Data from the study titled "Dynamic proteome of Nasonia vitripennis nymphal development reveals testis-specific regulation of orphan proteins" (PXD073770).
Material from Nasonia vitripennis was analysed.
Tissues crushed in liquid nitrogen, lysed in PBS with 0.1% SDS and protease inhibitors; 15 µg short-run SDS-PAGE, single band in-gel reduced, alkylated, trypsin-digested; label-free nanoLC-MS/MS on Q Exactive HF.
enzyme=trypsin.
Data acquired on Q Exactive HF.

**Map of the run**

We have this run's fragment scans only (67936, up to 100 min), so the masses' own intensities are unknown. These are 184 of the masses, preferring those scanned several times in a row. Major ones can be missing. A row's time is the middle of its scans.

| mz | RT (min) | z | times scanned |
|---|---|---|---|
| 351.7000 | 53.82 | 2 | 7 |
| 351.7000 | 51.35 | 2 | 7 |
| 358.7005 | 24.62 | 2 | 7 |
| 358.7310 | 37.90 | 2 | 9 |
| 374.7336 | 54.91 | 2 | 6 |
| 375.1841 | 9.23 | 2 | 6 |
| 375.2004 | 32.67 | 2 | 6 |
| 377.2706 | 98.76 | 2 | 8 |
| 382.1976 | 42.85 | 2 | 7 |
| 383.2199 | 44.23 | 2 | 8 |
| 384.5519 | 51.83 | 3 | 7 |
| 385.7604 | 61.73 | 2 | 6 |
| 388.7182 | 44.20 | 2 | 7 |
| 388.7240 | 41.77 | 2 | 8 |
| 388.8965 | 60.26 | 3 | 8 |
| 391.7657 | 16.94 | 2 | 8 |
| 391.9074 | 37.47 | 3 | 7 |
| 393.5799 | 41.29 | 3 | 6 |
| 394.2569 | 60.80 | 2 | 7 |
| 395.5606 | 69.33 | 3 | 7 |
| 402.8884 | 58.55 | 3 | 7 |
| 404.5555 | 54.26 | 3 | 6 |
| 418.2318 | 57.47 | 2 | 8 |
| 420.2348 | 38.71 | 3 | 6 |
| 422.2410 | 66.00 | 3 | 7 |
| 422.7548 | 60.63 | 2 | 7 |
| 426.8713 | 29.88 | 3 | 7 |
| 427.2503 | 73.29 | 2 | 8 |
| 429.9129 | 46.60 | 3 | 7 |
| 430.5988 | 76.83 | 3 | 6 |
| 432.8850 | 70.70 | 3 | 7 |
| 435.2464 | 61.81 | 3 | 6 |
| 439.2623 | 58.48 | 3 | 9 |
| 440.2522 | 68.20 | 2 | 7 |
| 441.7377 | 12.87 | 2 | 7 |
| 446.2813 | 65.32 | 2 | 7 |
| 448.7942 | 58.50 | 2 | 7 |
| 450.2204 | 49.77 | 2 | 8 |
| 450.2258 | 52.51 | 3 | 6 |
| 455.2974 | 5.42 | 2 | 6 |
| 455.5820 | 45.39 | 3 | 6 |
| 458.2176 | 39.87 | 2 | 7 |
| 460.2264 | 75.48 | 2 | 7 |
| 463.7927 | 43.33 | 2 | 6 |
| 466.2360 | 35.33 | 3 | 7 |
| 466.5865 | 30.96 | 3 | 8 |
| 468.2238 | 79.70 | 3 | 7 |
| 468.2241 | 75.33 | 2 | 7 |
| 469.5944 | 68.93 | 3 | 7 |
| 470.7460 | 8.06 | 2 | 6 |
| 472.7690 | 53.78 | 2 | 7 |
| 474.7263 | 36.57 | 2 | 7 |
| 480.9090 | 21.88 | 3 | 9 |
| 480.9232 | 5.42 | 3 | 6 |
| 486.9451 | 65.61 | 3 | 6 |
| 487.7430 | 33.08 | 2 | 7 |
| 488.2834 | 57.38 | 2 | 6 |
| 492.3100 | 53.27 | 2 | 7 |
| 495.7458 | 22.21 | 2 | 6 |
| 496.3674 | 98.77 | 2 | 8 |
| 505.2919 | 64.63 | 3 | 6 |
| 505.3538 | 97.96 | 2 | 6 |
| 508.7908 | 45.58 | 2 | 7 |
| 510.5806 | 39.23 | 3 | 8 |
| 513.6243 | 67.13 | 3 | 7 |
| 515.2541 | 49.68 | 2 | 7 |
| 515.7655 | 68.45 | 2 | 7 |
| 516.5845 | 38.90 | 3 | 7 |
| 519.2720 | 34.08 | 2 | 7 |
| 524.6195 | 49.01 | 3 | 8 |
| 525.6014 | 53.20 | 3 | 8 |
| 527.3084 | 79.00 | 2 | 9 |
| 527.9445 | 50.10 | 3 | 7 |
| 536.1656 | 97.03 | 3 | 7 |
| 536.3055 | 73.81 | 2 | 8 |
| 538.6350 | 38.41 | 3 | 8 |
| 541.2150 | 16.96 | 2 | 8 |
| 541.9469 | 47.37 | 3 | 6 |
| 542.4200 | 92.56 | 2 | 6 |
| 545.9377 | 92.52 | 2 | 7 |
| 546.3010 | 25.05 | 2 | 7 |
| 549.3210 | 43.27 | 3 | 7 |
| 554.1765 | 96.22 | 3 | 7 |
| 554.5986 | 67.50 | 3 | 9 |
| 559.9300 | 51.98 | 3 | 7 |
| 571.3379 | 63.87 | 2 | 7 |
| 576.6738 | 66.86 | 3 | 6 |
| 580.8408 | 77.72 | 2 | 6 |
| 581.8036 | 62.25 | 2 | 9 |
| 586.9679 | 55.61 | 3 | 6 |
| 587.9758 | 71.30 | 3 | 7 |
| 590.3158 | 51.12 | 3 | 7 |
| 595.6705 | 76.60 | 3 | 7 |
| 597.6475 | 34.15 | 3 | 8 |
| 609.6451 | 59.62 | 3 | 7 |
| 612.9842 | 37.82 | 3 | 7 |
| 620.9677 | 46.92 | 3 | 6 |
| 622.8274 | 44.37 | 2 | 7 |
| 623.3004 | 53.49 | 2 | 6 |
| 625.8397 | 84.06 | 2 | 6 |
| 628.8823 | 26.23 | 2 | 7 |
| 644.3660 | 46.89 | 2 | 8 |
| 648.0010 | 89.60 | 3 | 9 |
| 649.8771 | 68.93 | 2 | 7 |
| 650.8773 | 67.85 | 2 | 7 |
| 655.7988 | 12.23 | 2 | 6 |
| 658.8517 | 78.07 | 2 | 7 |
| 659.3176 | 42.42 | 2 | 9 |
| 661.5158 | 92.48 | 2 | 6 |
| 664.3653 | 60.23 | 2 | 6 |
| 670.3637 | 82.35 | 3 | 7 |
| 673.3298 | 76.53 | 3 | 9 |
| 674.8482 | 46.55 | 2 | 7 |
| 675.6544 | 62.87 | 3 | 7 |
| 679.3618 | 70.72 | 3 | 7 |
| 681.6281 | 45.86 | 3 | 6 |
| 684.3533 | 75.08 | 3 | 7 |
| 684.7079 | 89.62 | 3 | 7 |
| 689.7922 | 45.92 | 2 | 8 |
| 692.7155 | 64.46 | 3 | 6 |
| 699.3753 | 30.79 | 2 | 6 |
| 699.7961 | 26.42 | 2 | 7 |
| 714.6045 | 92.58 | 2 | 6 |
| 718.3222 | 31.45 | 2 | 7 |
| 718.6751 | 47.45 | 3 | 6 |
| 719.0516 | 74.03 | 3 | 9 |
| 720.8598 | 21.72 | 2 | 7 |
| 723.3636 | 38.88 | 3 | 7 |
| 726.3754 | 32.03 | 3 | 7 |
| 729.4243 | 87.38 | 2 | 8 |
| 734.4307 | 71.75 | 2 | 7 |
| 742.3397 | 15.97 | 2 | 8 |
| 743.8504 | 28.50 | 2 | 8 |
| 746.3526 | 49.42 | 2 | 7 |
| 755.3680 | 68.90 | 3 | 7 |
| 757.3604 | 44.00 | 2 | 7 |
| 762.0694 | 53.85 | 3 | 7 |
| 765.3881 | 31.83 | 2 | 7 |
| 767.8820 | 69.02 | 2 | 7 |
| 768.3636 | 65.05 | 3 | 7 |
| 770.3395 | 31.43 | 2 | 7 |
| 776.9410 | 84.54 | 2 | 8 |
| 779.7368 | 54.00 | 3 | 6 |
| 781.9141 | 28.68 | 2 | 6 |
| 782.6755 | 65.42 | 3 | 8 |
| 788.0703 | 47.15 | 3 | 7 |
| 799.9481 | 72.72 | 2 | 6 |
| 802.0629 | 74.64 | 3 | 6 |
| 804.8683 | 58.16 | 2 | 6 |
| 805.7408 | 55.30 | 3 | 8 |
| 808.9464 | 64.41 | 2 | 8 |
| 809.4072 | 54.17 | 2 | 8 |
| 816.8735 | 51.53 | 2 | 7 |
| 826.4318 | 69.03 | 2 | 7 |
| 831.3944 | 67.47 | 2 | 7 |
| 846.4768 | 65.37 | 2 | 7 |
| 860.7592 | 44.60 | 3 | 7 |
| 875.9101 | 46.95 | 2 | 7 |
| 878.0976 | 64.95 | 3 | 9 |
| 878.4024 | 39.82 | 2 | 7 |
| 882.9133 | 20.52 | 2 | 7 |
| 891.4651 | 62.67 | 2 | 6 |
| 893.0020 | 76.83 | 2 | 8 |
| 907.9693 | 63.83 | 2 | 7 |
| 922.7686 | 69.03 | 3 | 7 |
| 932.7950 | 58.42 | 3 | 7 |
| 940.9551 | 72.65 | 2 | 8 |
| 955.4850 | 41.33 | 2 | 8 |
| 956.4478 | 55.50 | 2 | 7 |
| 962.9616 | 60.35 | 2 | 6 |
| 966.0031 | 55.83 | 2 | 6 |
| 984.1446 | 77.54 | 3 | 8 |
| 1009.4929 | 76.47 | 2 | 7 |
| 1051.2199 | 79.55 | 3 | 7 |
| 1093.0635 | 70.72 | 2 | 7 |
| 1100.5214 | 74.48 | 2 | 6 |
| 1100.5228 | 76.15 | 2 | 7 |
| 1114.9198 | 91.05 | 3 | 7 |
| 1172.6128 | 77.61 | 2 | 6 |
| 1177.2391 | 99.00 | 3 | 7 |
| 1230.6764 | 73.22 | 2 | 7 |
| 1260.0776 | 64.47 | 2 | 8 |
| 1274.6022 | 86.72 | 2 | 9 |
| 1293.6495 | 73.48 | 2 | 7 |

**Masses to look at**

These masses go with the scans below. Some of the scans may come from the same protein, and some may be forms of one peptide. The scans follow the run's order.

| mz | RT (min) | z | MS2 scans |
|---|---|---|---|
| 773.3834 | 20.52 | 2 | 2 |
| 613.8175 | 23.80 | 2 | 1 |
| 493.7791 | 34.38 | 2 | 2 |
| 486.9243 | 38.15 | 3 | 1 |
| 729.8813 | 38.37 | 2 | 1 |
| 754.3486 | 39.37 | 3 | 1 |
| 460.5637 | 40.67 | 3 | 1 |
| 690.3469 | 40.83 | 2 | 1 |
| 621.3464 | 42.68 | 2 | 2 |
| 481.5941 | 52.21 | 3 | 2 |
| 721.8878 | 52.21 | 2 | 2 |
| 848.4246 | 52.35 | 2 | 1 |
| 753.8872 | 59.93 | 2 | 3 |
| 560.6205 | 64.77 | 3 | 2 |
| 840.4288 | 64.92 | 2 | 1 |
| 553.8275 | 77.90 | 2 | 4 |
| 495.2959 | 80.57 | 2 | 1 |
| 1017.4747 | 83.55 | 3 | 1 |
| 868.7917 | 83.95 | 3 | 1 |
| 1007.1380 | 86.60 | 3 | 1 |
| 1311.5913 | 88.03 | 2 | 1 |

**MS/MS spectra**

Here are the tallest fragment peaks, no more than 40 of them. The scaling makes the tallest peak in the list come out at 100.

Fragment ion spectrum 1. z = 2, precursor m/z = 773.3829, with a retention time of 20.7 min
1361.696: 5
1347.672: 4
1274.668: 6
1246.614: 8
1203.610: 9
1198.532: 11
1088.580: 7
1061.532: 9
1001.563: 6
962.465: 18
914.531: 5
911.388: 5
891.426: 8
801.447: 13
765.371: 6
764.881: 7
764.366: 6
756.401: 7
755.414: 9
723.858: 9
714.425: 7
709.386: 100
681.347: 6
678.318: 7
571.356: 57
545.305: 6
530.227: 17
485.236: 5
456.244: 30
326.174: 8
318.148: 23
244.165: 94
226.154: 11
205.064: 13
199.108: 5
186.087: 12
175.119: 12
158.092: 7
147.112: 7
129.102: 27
What each peak is:
  175.119 y1
  678.318 y6
  891.426 y8
  962.465 y9
  1061.532 y10
  1246.614 y12
  1347.672 y13
  199.108 b2
  485.236 b5
  158.092 y1-NH3
Peptide matches:
* TPTGQVANVNNSTSR (confidence 0.99)
Source protein: C-myc promoter-binding protein (A0A7M7QRB2)

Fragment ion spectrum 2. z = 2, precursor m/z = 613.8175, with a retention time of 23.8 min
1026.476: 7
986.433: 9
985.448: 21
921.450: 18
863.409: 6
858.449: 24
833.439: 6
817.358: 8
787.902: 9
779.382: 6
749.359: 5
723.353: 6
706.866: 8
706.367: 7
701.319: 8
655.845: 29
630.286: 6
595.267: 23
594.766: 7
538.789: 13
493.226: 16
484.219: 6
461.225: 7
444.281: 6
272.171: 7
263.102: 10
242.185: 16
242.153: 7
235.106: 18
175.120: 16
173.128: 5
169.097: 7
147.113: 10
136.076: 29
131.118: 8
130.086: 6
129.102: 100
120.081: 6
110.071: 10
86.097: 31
What each peak is:
  147.113 y1
  817.358 y7
  985.448 y9
  493.226 y9++
  242.185 b2
  129.102 y1-H2O
  130.086 y1-NH3
  921.450 y9-CH4SO
  461.225 y9-CH4SO++
  484.219 y9-H2O++
  858.449 b8-H2O
  86.097 Imm-L/I
  120.081 Imm-F
Peptide matches:
* LKPATAFM[+15.9949]M[+15.9949]GK (confidence 0.90)
Source protein: Hydroxysteroid dehydrogenase-like protein 2 (100117097, A0A7M7G8R7)

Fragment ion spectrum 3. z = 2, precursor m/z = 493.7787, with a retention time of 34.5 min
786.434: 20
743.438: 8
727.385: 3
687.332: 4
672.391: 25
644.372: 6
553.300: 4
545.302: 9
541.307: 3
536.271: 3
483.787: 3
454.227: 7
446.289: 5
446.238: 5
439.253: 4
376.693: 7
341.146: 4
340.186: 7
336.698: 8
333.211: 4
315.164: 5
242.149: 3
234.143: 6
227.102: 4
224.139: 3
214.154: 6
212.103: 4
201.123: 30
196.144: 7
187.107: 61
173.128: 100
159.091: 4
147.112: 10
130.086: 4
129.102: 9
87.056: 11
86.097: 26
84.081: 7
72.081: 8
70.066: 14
What each peak is:
  147.112 y1
  234.143 y2
  333.211 y3
  446.289 y4
  672.391 y6
  336.698 y6++
  786.434 y7
  201.123 b2
  315.164 b3
  129.102 y1-H2O
  130.086 y1-NH3
  173.128 a2
  187.107 int(VS)
  212.103 int(NP)
  227.102 int(PE)
  340.186 int(PEL)
  341.146 int(NPE)
  439.253 int(PELV)
  454.227 int(INPE)
  70.066 Imm-P
  72.081 Imm-V
  84.081 Imm-K-NH3
  86.097 Imm-L/I
  87.056 Imm-N
Peptide matches:
* SINPELVSK (confidence 0.99)
Source protein: Hydroxysteroid dehydrogenase-like protein 2 (100117097, A0A7M7G8R7)

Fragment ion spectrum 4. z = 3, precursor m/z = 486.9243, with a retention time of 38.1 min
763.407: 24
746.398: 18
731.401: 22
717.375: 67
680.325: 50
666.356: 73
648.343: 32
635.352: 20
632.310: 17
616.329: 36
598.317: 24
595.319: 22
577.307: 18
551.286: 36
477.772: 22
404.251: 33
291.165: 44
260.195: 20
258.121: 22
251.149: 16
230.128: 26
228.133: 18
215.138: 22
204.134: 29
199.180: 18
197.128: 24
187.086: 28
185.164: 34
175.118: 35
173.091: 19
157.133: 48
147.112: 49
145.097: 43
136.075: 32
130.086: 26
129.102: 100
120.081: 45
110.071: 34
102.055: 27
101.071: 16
What each peak is:
  147.112 y1
  204.134 y2
  291.165 y3
  404.251 y4
  551.286 y5
  680.325 y6
  173.091 b2
  595.319 b6
  666.356 b7
  129.102 y1-H2O
  130.086 y1-NH3
  616.329 y6-CH4SO
  577.307 b6-H2O
  648.343 b7-H2O
  145.097 a2
  102.055 Imm-E
  110.071 Imm-H
Peptide matches:
* TAIHTAAIEM[+15.9949]LSGK (confidence 0.99)
Source protein: Hydroxysteroid dehydrogenase-like protein 2 (100117097, A0A7M7G8R7)

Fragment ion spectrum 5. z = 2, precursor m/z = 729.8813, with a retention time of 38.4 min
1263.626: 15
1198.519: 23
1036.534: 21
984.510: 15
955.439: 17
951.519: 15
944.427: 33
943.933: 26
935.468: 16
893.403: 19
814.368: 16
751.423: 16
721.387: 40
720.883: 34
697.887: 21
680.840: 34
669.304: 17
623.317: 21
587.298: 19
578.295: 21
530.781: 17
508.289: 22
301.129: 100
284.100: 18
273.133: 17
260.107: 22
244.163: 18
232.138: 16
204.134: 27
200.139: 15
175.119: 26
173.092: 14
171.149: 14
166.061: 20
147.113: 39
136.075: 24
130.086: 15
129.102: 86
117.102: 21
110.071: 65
The same neutral mass as scan 4, in a different charge state and at about the same time. Recurring here: that scan's b2, y1 and y2.
What each peak is:
  147.113 y1
  204.134 y2
  1036.534 y10
  587.298 y11++
  173.092 b2
  129.102 y1-H2O
  130.086 y1-NH3
  578.295 y11-H2O++
  697.887 parent-CH4SO++
  720.883 parent-H2O++
  110.071 Imm-H
  721.387 parent-H2O++ M+1
Peptide matches:
* TAIHTAAIEM[+15.9949]LSGK (confidence 0.90)
Source protein: Hydroxysteroid dehydrogenase-like protein 2 (100117097, A0A7M7G8R7)

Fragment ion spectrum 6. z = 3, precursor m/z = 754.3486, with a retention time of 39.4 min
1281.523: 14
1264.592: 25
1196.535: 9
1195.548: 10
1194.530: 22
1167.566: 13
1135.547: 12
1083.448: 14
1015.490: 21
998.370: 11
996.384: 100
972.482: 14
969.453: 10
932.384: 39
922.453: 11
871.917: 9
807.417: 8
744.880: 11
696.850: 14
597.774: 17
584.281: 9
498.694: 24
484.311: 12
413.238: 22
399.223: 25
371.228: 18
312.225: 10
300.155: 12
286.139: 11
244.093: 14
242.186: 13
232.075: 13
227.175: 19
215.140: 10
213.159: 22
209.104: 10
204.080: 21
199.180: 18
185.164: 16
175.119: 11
What each peak is:
  922.453 y7
  871.917 y14++
  1015.490 y17++
  232.075 b2
  204.080 a2
Peptide matches:
* C[+57.0215]ASTVEDKDFSVDKEFQQK (confidence 0.60)
Source protein: C-myc promoter-binding protein (A0A7M7QRB2), if the peptide is right

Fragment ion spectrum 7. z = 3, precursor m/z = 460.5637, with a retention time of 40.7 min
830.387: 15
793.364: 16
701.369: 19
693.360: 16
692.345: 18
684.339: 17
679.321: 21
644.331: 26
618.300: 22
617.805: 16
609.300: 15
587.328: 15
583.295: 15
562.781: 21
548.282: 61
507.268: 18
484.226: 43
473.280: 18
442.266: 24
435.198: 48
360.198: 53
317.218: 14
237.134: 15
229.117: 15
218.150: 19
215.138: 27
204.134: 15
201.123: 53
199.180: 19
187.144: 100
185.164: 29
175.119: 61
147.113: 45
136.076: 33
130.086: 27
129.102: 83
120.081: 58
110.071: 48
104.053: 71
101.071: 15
What each peak is:
  175.119 y1
  360.198 y3
  473.280 y4
  587.328 y5
  701.369 y6
  435.198 b3
  548.282 b4
  679.321 b5
  793.364 b6
  684.339 y6-NH3
  104.053 Imm-M
  136.076 Imm-Y
Peptide matches:
* RYDLMNNINAR (confidence 0.90)
Source protein: Hydroxysteroid dehydrogenase-like protein 2 (100117097, A0A7M7G8R7)

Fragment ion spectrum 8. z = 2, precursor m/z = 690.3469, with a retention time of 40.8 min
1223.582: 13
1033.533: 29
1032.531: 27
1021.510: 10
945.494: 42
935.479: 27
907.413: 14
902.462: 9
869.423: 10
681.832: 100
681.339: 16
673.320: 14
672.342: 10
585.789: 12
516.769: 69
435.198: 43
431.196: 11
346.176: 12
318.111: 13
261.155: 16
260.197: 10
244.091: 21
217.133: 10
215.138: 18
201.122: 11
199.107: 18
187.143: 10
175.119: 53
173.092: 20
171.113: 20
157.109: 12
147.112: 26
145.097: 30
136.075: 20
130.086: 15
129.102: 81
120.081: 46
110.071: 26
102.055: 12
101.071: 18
What each peak is:
  175.119 y1
  945.494 y8
  1223.582 y10
  435.198 b3
  907.413 b7
  157.109 y1-H2O
  681.339 parent-H2O++
  681.832 parent-NH3++
  136.075 Imm-Y
Peptide matches:
* RYDLMNNINAR (confidence 0.90)
Source protein: Hydroxysteroid dehydrogenase-like protein 2 (100117097, A0A7M7G8R7)

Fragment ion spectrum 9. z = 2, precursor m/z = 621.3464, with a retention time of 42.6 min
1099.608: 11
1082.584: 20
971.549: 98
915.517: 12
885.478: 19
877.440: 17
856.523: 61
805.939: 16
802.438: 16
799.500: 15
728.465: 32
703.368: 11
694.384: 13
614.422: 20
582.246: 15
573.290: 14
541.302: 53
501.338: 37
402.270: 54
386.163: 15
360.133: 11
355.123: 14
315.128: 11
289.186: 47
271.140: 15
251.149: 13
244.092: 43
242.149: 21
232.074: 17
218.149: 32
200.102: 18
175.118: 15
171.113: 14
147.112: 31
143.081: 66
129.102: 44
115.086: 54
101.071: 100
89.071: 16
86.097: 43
What each peak is:
  147.112 y1
  218.149 y2
  289.186 y3
  402.270 y4
  501.338 y5
  614.422 y6
  728.465 y7
  799.500 y8
  856.523 y9
  971.549 y10
  1099.608 y11
  143.081 b2
  271.140 b3
  386.163 b4
  129.102 y1-H2O
  1082.584 y11-NH3
  541.302 y11-H2O++
  115.086 a2
  200.102 int(AQ)
  244.092 int(QD)
  315.128 int(AQD)
  86.097 Imm-L/I
  101.071 Imm-Q
Peptide matches:
* AAQDGANIVLAAK (confidence 0.99)
Source protein: Hydroxysteroid dehydrogenase-like protein 2 (100117097, A0A7M7G8R7)

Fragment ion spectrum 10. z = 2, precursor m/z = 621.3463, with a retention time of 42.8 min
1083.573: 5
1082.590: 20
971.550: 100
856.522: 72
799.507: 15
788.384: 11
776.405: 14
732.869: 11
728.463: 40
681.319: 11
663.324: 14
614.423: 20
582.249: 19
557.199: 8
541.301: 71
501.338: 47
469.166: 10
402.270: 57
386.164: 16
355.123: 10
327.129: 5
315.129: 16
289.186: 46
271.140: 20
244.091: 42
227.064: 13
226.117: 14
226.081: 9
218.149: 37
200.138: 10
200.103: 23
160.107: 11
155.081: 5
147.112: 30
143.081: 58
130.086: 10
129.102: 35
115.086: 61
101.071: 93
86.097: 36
Same precursor as scan 9 and at about the same time. Shared peaks include that scan's y3, y4, y5, y6, y7, y8, y9 and y10.
What each peak is:
  147.112 y1
  218.149 y2
  289.186 y3
  402.270 y4
  501.338 y5
  614.423 y6
  728.463 y7
  799.507 y8
  856.522 y9
  971.550 y10
  143.081 b2
  271.140 b3
  386.164 b4
  129.102 y1-H2O
  130.086 y1-NH3
  200.138 y2-H2O
  1082.590 y11-NH3
  541.301 y11-H2O++
  115.086 a2
  200.103 int(AQ)
  244.091 int(QD)
  315.129 int(AQD)
  86.097 Imm-L/I
  101.071 Imm-Q
Peptide matches:
* AAQDGANIVLAAK (confidence 0.99)
Source protein: Hydroxysteroid dehydrogenase-like protein 2 (100117097, A0A7M7G8R7)

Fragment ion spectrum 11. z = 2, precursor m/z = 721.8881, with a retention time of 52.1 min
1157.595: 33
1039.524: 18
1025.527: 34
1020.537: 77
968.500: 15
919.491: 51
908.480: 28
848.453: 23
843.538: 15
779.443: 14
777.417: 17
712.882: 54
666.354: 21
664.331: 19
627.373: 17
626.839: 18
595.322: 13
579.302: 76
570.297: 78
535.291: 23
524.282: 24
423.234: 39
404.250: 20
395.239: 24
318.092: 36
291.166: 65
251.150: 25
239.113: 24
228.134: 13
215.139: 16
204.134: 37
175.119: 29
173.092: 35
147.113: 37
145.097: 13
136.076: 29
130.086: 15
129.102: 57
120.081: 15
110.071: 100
Against scan 5, the neutral mass is about 15.99 Da lighter. Recurring here: scan 5's b2, y1 and y2. Shifted by that mass, divided by the ion's charge: that scan's y10 to 1020.537, y11++ to 579.302.
What each peak is:
  147.113 y1
  204.134 y2
  291.166 y3
  404.250 y4
  535.291 y5
  664.331 y6
  777.417 y7
  848.453 y8
  919.491 y9
  1020.537 y10
  1157.595 y11
  579.302 y11++
  173.092 b2
  423.234 b4
  524.282 b5
  595.322 b6
  666.354 b7
  779.443 b8
  908.480 b9
  1039.524 b10
  129.102 y1-H2O
  130.086 y1-NH3
  570.297 y11-H2O++
  626.839 y12-H2O++
  145.097 a2
  395.239 a4
  712.882 parent-H2O++
  239.113 int(HT)
  251.150 int(IH)
  110.071 Imm-H
Peptide matches:
* TAIHTAAIEMLSGK (confidence 0.99)
Source protein: Hydroxysteroid dehydrogenase-like protein 2 (100117097, A0A7M7G8R7)

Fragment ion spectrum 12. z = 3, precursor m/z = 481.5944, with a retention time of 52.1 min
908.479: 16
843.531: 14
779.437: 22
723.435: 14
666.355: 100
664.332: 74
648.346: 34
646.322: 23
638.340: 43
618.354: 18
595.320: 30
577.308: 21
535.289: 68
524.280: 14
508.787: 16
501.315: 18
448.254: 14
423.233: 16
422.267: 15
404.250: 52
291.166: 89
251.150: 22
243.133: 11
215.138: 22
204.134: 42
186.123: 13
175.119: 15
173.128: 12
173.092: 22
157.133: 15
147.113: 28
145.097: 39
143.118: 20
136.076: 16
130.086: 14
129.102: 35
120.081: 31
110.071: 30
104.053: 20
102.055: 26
Same neutral mass as scan 11, at another charge and at about the same time. Shared peaks include that scan's b8, b9, y1, y2, y3, y4, y5 and y6.
What each peak is:
  147.113 y1
  204.134 y2
  291.166 y3
  404.250 y4
  535.289 y5
  664.332 y6
  173.092 b2
  423.233 b4
  524.280 b5
  595.320 b6
  666.355 b7
  779.437 b8
  908.479 b9
  129.102 y1-H2O
  130.086 y1-NH3
  186.123 y2-H2O
  646.322 y6-H2O
  577.308 b6-H2O
  648.346 b7-H2O
  145.097 a2
  215.138 int(IE-CO)
  243.133 int(IE)
  251.150 int(IH)
  102.055 Imm-E
  104.053 Imm-M
  110.071 Imm-H
Peptide matches:
* TAIHTAAIEMLSGK (confidence 0.99)
Source protein: Hydroxysteroid dehydrogenase-like protein 2 (100117097, A0A7M7G8R7)

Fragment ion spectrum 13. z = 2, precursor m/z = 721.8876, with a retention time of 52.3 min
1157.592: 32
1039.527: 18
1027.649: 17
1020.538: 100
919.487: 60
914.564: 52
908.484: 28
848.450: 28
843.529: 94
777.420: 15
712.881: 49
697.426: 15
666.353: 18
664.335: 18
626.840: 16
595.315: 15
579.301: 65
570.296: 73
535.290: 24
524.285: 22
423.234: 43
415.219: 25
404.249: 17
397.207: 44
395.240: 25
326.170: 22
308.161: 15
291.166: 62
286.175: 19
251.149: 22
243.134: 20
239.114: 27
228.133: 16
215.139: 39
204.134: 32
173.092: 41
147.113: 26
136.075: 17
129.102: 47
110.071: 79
Same neutral mass as scan 12, at another charge and at about the same time. Shared peaks include that scan's b7, b9, y1, y2, y3, y4, y5 and y6.
What each peak is:
  147.113 y1
  204.134 y2
  291.166 y3
  404.249 y4
  535.290 y5
  664.335 y6
  777.420 y7
  848.450 y8
  919.487 y9
  1020.538 y10
  1157.592 y11
  579.301 y11++
  173.092 b2
  286.175 b3
  423.234 b4
  524.285 b5
  595.315 b6
  666.353 b7
  908.484 b9
  1039.527 b10
  129.102 y1-H2O
  570.296 y11-H2O++
  626.840 y12-H2O++
  395.240 a4
  712.881 parent-H2O++
  215.139 int(IE-CO)
  239.114 int(HT)
  243.134 int(IE)
  251.149 int(IH)
  110.071 Imm-H
Peptide matches:
* TAIHTAAIEMLSGK (confidence 0.99)
Source protein: Hydroxysteroid dehydrogenase-like protein 2 (100117097, A0A7M7G8R7)

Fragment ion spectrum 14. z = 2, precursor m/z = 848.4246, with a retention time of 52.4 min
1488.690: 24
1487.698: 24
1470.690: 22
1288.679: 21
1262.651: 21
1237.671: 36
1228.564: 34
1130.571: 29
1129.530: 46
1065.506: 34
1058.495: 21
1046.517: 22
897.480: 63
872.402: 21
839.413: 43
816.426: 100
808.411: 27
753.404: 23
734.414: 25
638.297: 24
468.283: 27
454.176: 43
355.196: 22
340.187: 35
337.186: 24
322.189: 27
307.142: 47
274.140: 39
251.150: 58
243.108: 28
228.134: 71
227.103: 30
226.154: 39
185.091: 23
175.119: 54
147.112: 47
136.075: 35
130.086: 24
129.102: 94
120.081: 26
What each peak is:
  147.112 y1
  307.142 y2
  454.176 y3
  638.297 y5
  872.402 y7
  1228.564 y11
  1470.690 y13
  226.154 b2
  355.196 b3
  468.283 b4
  753.404 b7
  129.102 y1-H2O
  130.086 y1-NH3
  337.186 b3-H2O
  816.426 parent-CH4SO++
  839.413 parent-H2O++
  340.187 int(PEI)
  136.075 Imm-Y
Peptide matches:
* KPEIVADAAYAIM[+15.9949]C[+57.0215]K (confidence 0.95)
Source protein: Hydroxysteroid dehydrogenase-like protein 2 (100117097, A0A7M7G8R7)

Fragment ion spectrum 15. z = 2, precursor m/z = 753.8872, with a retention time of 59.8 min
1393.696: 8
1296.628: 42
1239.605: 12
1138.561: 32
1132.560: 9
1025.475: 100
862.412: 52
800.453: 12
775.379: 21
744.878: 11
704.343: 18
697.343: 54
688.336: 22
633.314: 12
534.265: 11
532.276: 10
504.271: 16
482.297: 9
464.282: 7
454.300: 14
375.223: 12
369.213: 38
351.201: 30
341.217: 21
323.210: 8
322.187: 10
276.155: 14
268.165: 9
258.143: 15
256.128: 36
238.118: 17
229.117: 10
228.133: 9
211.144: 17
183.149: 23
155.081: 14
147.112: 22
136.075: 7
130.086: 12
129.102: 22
What each peak is:
  147.112 y1
  276.155 y2
  375.223 y3
  504.271 y4
  633.314 y5
  704.343 y6
  775.379 y7
  862.412 y8
  1025.475 y9
  1138.561 y10
  1239.605 y11
  1296.628 y12
  1393.696 y13
  697.343 y13++
  211.144 b2
  268.165 b3
  369.213 b4
  482.297 b5
  1132.560 b11
  129.102 y1-H2O
  130.086 y1-NH3
  258.143 y2-H2O
  688.336 y13-H2O++
  351.201 b4-H2O
  464.282 b5-H2O
  183.149 a2
  341.217 a4
  454.300 a5
  744.878 parent-H2O++
  155.081 int(PG)
  229.117 int(EV)
  238.118 int(PGT-H2O)
  256.128 int(PGT)
  532.276 int(PGTIY)
  136.075 Imm-Y
Peptide matches:
* LPGTIYSAAEEVEK (confidence 0.99)
Source protein: Hydroxysteroid dehydrogenase-like protein 2 (100117097, A0A7M7G8R7)

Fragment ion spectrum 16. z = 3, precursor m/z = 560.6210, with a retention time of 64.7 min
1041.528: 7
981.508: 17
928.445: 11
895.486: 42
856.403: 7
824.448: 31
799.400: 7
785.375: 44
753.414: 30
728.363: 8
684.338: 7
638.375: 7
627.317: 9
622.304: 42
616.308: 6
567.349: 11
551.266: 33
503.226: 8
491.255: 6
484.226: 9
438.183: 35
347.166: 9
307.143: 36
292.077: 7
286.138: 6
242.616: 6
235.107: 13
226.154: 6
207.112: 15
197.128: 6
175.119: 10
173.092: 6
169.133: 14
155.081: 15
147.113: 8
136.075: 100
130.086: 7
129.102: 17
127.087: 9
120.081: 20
Compared with scan 14, this peptide measures about 15.99 Da lighter. Recurring here: scan 14's b2, b7, y1 and y2. Moved by the same mass: scan 14's y3 to 438.183, y5 to 622.304, y7 to 856.403.
What each peak is:
  147.113 y1
  307.143 y2
  438.183 y3
  551.266 y4
  622.304 y5
  856.403 y7
  226.154 b2
  567.349 b5
  753.414 b7
  824.448 b8
  895.486 b9
  129.102 y1-H2O
  130.086 y1-NH3
  1041.528 b10-NH3
  207.112 int(AY-CO)
  235.107 int(AY)
  286.138 int(VAD)
  292.077 int(MC[+57.0215])
  136.075 Imm-Y
Peptide matches:
* KPEIVADAAYAIMC[+57.0215]K (confidence 0.99)
Source protein: Hydroxysteroid dehydrogenase-like protein 2 (100117097, A0A7M7G8R7)

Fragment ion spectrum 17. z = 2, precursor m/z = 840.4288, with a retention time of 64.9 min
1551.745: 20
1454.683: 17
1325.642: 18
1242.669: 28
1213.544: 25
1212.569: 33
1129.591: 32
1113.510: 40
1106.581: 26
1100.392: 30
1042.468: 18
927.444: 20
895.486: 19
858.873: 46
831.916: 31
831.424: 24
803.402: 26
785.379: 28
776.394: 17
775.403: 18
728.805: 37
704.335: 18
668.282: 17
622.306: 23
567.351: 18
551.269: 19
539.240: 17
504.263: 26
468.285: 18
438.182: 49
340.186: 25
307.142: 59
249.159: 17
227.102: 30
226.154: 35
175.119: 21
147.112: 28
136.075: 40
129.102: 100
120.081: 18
Same neutral mass as scan 16, at another charge and at about the same time. Shared peaks include scan 16's b2, b5, b9, y1, y2, y3, y4 and y5.
What each peak is:
  147.112 y1
  307.142 y2
  438.182 y3
  551.269 y4
  622.306 y5
  785.379 y6
  927.444 y8
  1042.468 y9
  1113.510 y10
  1212.569 y11
  1325.642 y12
  1454.683 y13
  1551.745 y14
  776.394 y14++
  226.154 b2
  468.285 b4
  567.351 b5
  895.486 b9
  1129.591 b11
  1242.669 b12
  129.102 y1-H2O
  831.424 parent-H2O++
  831.916 parent-NH3++
  227.102 int(PE)
  340.186 int(PEI)
  136.075 Imm-Y
Peptide matches:
* KPEIVADAAYAIMC[+57.0215]K (confidence 0.99)
Source protein: Hydroxysteroid dehydrogenase-like protein 2 (100117097, A0A7M7G8R7)

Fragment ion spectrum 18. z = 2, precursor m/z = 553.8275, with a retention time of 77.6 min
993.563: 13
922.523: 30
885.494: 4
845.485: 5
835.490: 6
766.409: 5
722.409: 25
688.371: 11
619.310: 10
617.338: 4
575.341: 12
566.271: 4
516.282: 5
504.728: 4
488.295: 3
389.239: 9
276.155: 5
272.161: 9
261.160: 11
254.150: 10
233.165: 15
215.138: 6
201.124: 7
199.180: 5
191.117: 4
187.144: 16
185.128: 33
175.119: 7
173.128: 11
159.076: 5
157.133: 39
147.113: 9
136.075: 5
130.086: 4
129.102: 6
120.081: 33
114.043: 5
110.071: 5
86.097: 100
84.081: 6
What each peak is:
  147.113 y1
  276.155 y2
  389.239 y3
  575.341 y5
  722.409 y6
  835.490 y7
  922.523 y8
  993.563 y9
  185.128 b2
  272.161 b3
  129.102 y1-H2O
  130.086 y1-NH3
  254.150 b3-H2O
  157.133 a2
  159.076 int(AS)
  173.128 int(SL-CO)
  201.124 int(SL)
  233.165 int(LF-CO)
  261.160 int(LF)
  84.081 Imm-K-NH3
  86.097 Imm-L/I
  120.081 Imm-F
Peptide matches:
* IASLFSVIEK (confidence 0.99)
Source protein: Hydroxysteroid dehydrogenase-like protein 2 (100117097, A0A7M7G8R7)

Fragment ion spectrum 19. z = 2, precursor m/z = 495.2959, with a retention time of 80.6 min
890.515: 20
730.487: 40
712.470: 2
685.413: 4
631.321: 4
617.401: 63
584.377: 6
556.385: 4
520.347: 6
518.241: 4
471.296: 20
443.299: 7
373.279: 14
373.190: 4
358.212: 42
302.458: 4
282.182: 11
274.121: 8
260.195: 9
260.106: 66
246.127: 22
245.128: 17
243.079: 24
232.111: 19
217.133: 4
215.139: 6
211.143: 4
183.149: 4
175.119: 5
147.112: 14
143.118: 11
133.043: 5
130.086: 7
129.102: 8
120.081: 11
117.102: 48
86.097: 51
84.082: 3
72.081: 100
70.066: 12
What each peak is:
  147.112 y1
  260.195 y2
  373.279 y3
  520.347 y4
  617.401 y5
  730.487 y6
  890.515 y7
  260.106 b2
  373.190 b3
  129.102 y1-H2O
  130.086 y1-NH3
  232.111 a2
  183.149 int(LP-CO)
  211.143 int(LP)
  217.133 int(PF-CO)
  245.128 int(PF)
  246.127 int(C[+57.0215]L-CO)
  274.121 int(C[+57.0215]L)
  358.212 int(LPF)
  471.296 int(LPFL)
  518.241 int(C[+57.0215]LPF)
  70.066 Imm-P
  72.081 Imm-V
  84.082 Imm-K-NH3
  86.097 Imm-L/I
  120.081 Imm-F
  133.043 Imm-C(cam)
Peptide matches:
* VC[+57.0215]LPFLLK (confidence 0.99)
Source protein: Hydroxysteroid dehydrogenase-like protein 2 (100117097, A0A7M7G8R7)

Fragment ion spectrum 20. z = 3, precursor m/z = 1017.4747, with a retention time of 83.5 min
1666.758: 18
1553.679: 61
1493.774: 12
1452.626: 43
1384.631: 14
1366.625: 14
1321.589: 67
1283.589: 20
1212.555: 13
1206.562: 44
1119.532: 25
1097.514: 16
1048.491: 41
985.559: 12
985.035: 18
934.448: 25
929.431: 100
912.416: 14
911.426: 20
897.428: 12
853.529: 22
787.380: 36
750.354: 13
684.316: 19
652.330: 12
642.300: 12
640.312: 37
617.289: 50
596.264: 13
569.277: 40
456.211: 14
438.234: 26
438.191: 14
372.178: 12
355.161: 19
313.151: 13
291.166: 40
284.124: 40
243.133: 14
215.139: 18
What each peak is:
  291.166 y3
  438.234 y4
  569.277 y5
  640.312 y6
  787.380 y7
  934.448 y8
  1048.491 y9
  1119.532 y10
  1206.562 y11
  1321.589 y12
  1452.626 y13
  1553.679 y14
  1666.758 y15
  617.289 b7
  929.431 b10
  1097.514 b12
  1212.555 b13
  1283.589 b14
  642.300 b14++
  1384.631 b15
  911.426 b10-H2O
  456.211 b10-H2O++
  1366.625 b15-H2O
  215.139 int(TL)
  284.124 int(GEP)
  313.151 int(PSQ)
  355.161 int(PADA)
  596.264 int(PSQPAD)
Peptide matches:
* GSTGKGEPSQPADATLTMDSANFFAMFSGK (confidence 0.90)
Source protein: Hydroxysteroid dehydrogenase-like protein 2 (100117097, A0A7M7G8R7)

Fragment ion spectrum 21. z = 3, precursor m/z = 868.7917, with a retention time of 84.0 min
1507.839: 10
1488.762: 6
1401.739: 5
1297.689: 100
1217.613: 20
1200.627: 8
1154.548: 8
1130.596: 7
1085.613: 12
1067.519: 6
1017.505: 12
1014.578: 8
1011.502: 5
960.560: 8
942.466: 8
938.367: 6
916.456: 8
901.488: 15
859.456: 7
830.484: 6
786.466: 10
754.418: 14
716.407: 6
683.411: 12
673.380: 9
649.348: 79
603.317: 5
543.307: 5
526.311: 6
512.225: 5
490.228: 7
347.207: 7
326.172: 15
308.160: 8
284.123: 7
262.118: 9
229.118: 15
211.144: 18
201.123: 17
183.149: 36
What each peak is:
  916.456 y8
  1017.505 y9
  1130.596 y10
  1217.613 y11
  1401.739 y13
  1488.762 y14
  262.118 b3
  490.228 b5
  603.317 b6
  716.407 b7
Peptide matches:
* FGGIDILVNNASAISLTGTLHTEMK isolated at M+2 (confidence 0.80)
Source protein: Hydroxysteroid dehydrogenase-like protein 2 (100117097, A0A7M7G8R7), if the peptide is right

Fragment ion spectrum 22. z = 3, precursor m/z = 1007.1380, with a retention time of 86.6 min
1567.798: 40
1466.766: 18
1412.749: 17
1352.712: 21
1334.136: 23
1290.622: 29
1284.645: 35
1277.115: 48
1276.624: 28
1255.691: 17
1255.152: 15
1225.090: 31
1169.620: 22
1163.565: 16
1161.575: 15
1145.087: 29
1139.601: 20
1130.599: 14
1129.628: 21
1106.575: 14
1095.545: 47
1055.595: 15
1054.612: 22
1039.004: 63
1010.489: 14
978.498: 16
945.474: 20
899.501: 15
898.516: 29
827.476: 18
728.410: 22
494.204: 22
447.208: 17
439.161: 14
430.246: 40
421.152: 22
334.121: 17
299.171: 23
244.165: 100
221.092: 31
What each peak is:
  244.165 y2
  430.246 y3
  728.410 y6
  827.476 y7
  898.516 y8
  1054.612 y10
  1169.620 y11
  1284.645 y12
  1412.749 y13
  1010.489 y18++
  1039.004 y19++
  1095.545 y20++
  1145.087 y21++
  1225.090 y22++
  1290.622 y23++
  1334.136 y24++
  221.092 b2
  439.161 b4
  299.171 y5-NH3++
  334.121 b3-H2O
  421.152 b4-H2O
Peptide matches:
* YGMSMC[+57.0215]VLGMAEEFKDDGVAVNALWPK isolated at M+1 (confidence 0.99)
Source protein: Hydroxysteroid dehydrogenase-like protein 2 (100117097, A0A7M7G8R7)

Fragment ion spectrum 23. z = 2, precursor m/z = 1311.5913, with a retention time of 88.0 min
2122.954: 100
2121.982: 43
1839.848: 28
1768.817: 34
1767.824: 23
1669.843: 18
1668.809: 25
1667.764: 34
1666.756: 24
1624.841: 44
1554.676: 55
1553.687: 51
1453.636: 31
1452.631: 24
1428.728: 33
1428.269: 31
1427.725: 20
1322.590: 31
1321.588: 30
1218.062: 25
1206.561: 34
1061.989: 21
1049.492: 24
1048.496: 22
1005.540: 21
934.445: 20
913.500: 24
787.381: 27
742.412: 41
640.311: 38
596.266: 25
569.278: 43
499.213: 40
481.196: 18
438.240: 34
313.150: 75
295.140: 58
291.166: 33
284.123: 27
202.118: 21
What each peak is:
  291.166 y3
  438.240 y4
  569.278 y5
  640.311 y6
  787.381 y7
  934.445 y8
  1048.496 y9
  1206.561 y11
  1321.588 y12
  1452.631 y13
  1553.687 y14
  1666.756 y15
  1767.824 y16
  2121.982 y20
  284.123 b3
  499.213 b5
  596.266 b6
  481.196 b5-H2O
  1049.492 b11-H2O
  1554.676 b16-H2O
  295.140 int(PSQ-H2O)
  313.150 int(PSQ)
  1322.590 y12 M+1
  1453.636 y13 M+1
  1667.764 y15 M+1
  1768.817 y16 M+1
Peptide matches:
* GEPSQPADATLTMDSANFFAMFSGK isolated at M+2 (confidence 0.99)
Source protein: Hydroxysteroid dehydrogenase-like protein 2 (100117097, A0A7M7G8R7)

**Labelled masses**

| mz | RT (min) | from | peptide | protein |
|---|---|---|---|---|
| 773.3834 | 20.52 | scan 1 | TPTGQVANVNNSTSR | C-myc promoter-binding protein (A0A7M7QRB2) |
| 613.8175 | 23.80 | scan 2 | LKPATAFM[+15.9949]M[+15.9949]GK | Hydroxysteroid dehydrogenase-like protein 2 (A0A7M7G8R7) |
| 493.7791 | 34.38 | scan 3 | SINPELVSK | Hydroxysteroid dehydrogenase-like protein 2 (A0A7M7G8R7) |
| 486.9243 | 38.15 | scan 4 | TAIHTAAIEM[+15.9949]LSGK | Hydroxysteroid dehydrogenase-like protein 2 (A0A7M7G8R7) |
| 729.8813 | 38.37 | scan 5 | TAIHTAAIEM[+15.9949]LSGK | Hydroxysteroid dehydrogenase-like protein 2 (A0A7M7G8R7) |
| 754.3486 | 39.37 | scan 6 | C[+57.0215]ASTVEDKDFSVDKEFQQK (uncertain) | C-myc promoter-binding protein (A0A7M7QRB2), if the peptide is right |
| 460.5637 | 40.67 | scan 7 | RYDLMNNINAR | Hydroxysteroid dehydrogenase-like protein 2 (A0A7M7G8R7) |
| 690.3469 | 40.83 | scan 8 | RYDLMNNINAR | Hydroxysteroid dehydrogenase-like protein 2 (A0A7M7G8R7) |
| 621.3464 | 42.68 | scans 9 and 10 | AAQDGANIVLAAK | Hydroxysteroid dehydrogenase-like protein 2 (A0A7M7G8R7) |
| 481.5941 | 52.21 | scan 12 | TAIHTAAIEMLSGK | Hydroxysteroid dehydrogenase-like protein 2 (A0A7M7G8R7) |
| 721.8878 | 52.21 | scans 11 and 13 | TAIHTAAIEMLSGK | Hydroxysteroid dehydrogenase-like protein 2 (A0A7M7G8R7) |
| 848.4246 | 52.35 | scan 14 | KPEIVADAAYAIM[+15.9949]C[+57.0215]K | Hydroxysteroid dehydrogenase-like protein 2 (A0A7M7G8R7) |
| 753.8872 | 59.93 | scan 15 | LPGTIYSAAEEVEK | Hydroxysteroid dehydrogenase-like protein 2 (A0A7M7G8R7) |
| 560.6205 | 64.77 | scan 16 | KPEIVADAAYAIMC[+57.0215]K | Hydroxysteroid dehydrogenase-like protein 2 (A0A7M7G8R7) |
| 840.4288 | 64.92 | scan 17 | KPEIVADAAYAIMC[+57.0215]K | Hydroxysteroid dehydrogenase-like protein 2 (A0A7M7G8R7) |
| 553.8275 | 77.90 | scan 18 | IASLFSVIEK | Hydroxysteroid dehydrogenase-like protein 2 (A0A7M7G8R7) |
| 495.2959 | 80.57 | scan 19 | VC[+57.0215]LPFLLK | Hydroxysteroid dehydrogenase-like protein 2 (A0A7M7G8R7) |
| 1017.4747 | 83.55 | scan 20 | GSTGKGEPSQPADATLTMDSANFFAMFSGK | Hydroxysteroid dehydrogenase-like protein 2 (A0A7M7G8R7) |
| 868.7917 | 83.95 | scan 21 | FGGIDILVNNASAISLTGTLHTEMK isolated at M+2 (uncertain) | Hydroxysteroid dehydrogenase-like protein 2 (A0A7M7G8R7), if the peptide is right |
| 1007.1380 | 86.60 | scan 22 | YGMSMC[+57.0215]VLGMAEEFKDDGVAVNALWPK isolated at M+1 | Hydroxysteroid dehydrogenase-like protein 2 (A0A7M7G8R7) |
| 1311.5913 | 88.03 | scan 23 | GEPSQPADATLTMDSANFFAMFSGK isolated at M+2 | Hydroxysteroid dehydrogenase-like protein 2 (A0A7M7G8R7) |

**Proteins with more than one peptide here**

- Scans 2, 3, 4, 5, 7, 8, 9, 10, 11, 12, 13, 14, 15, 16, 17, 18, 19, 20, 22 and 23: 12 peptides of Hydroxysteroid dehydrogenase-like protein 2 (100117097, A0A7M7G8R7). These scans cover residues 29-41, 49-62, 116-126, 134-141, 172-212, 220-234, 301-319 and 345-385 of its 409 residues. Scan 21 may belong here too.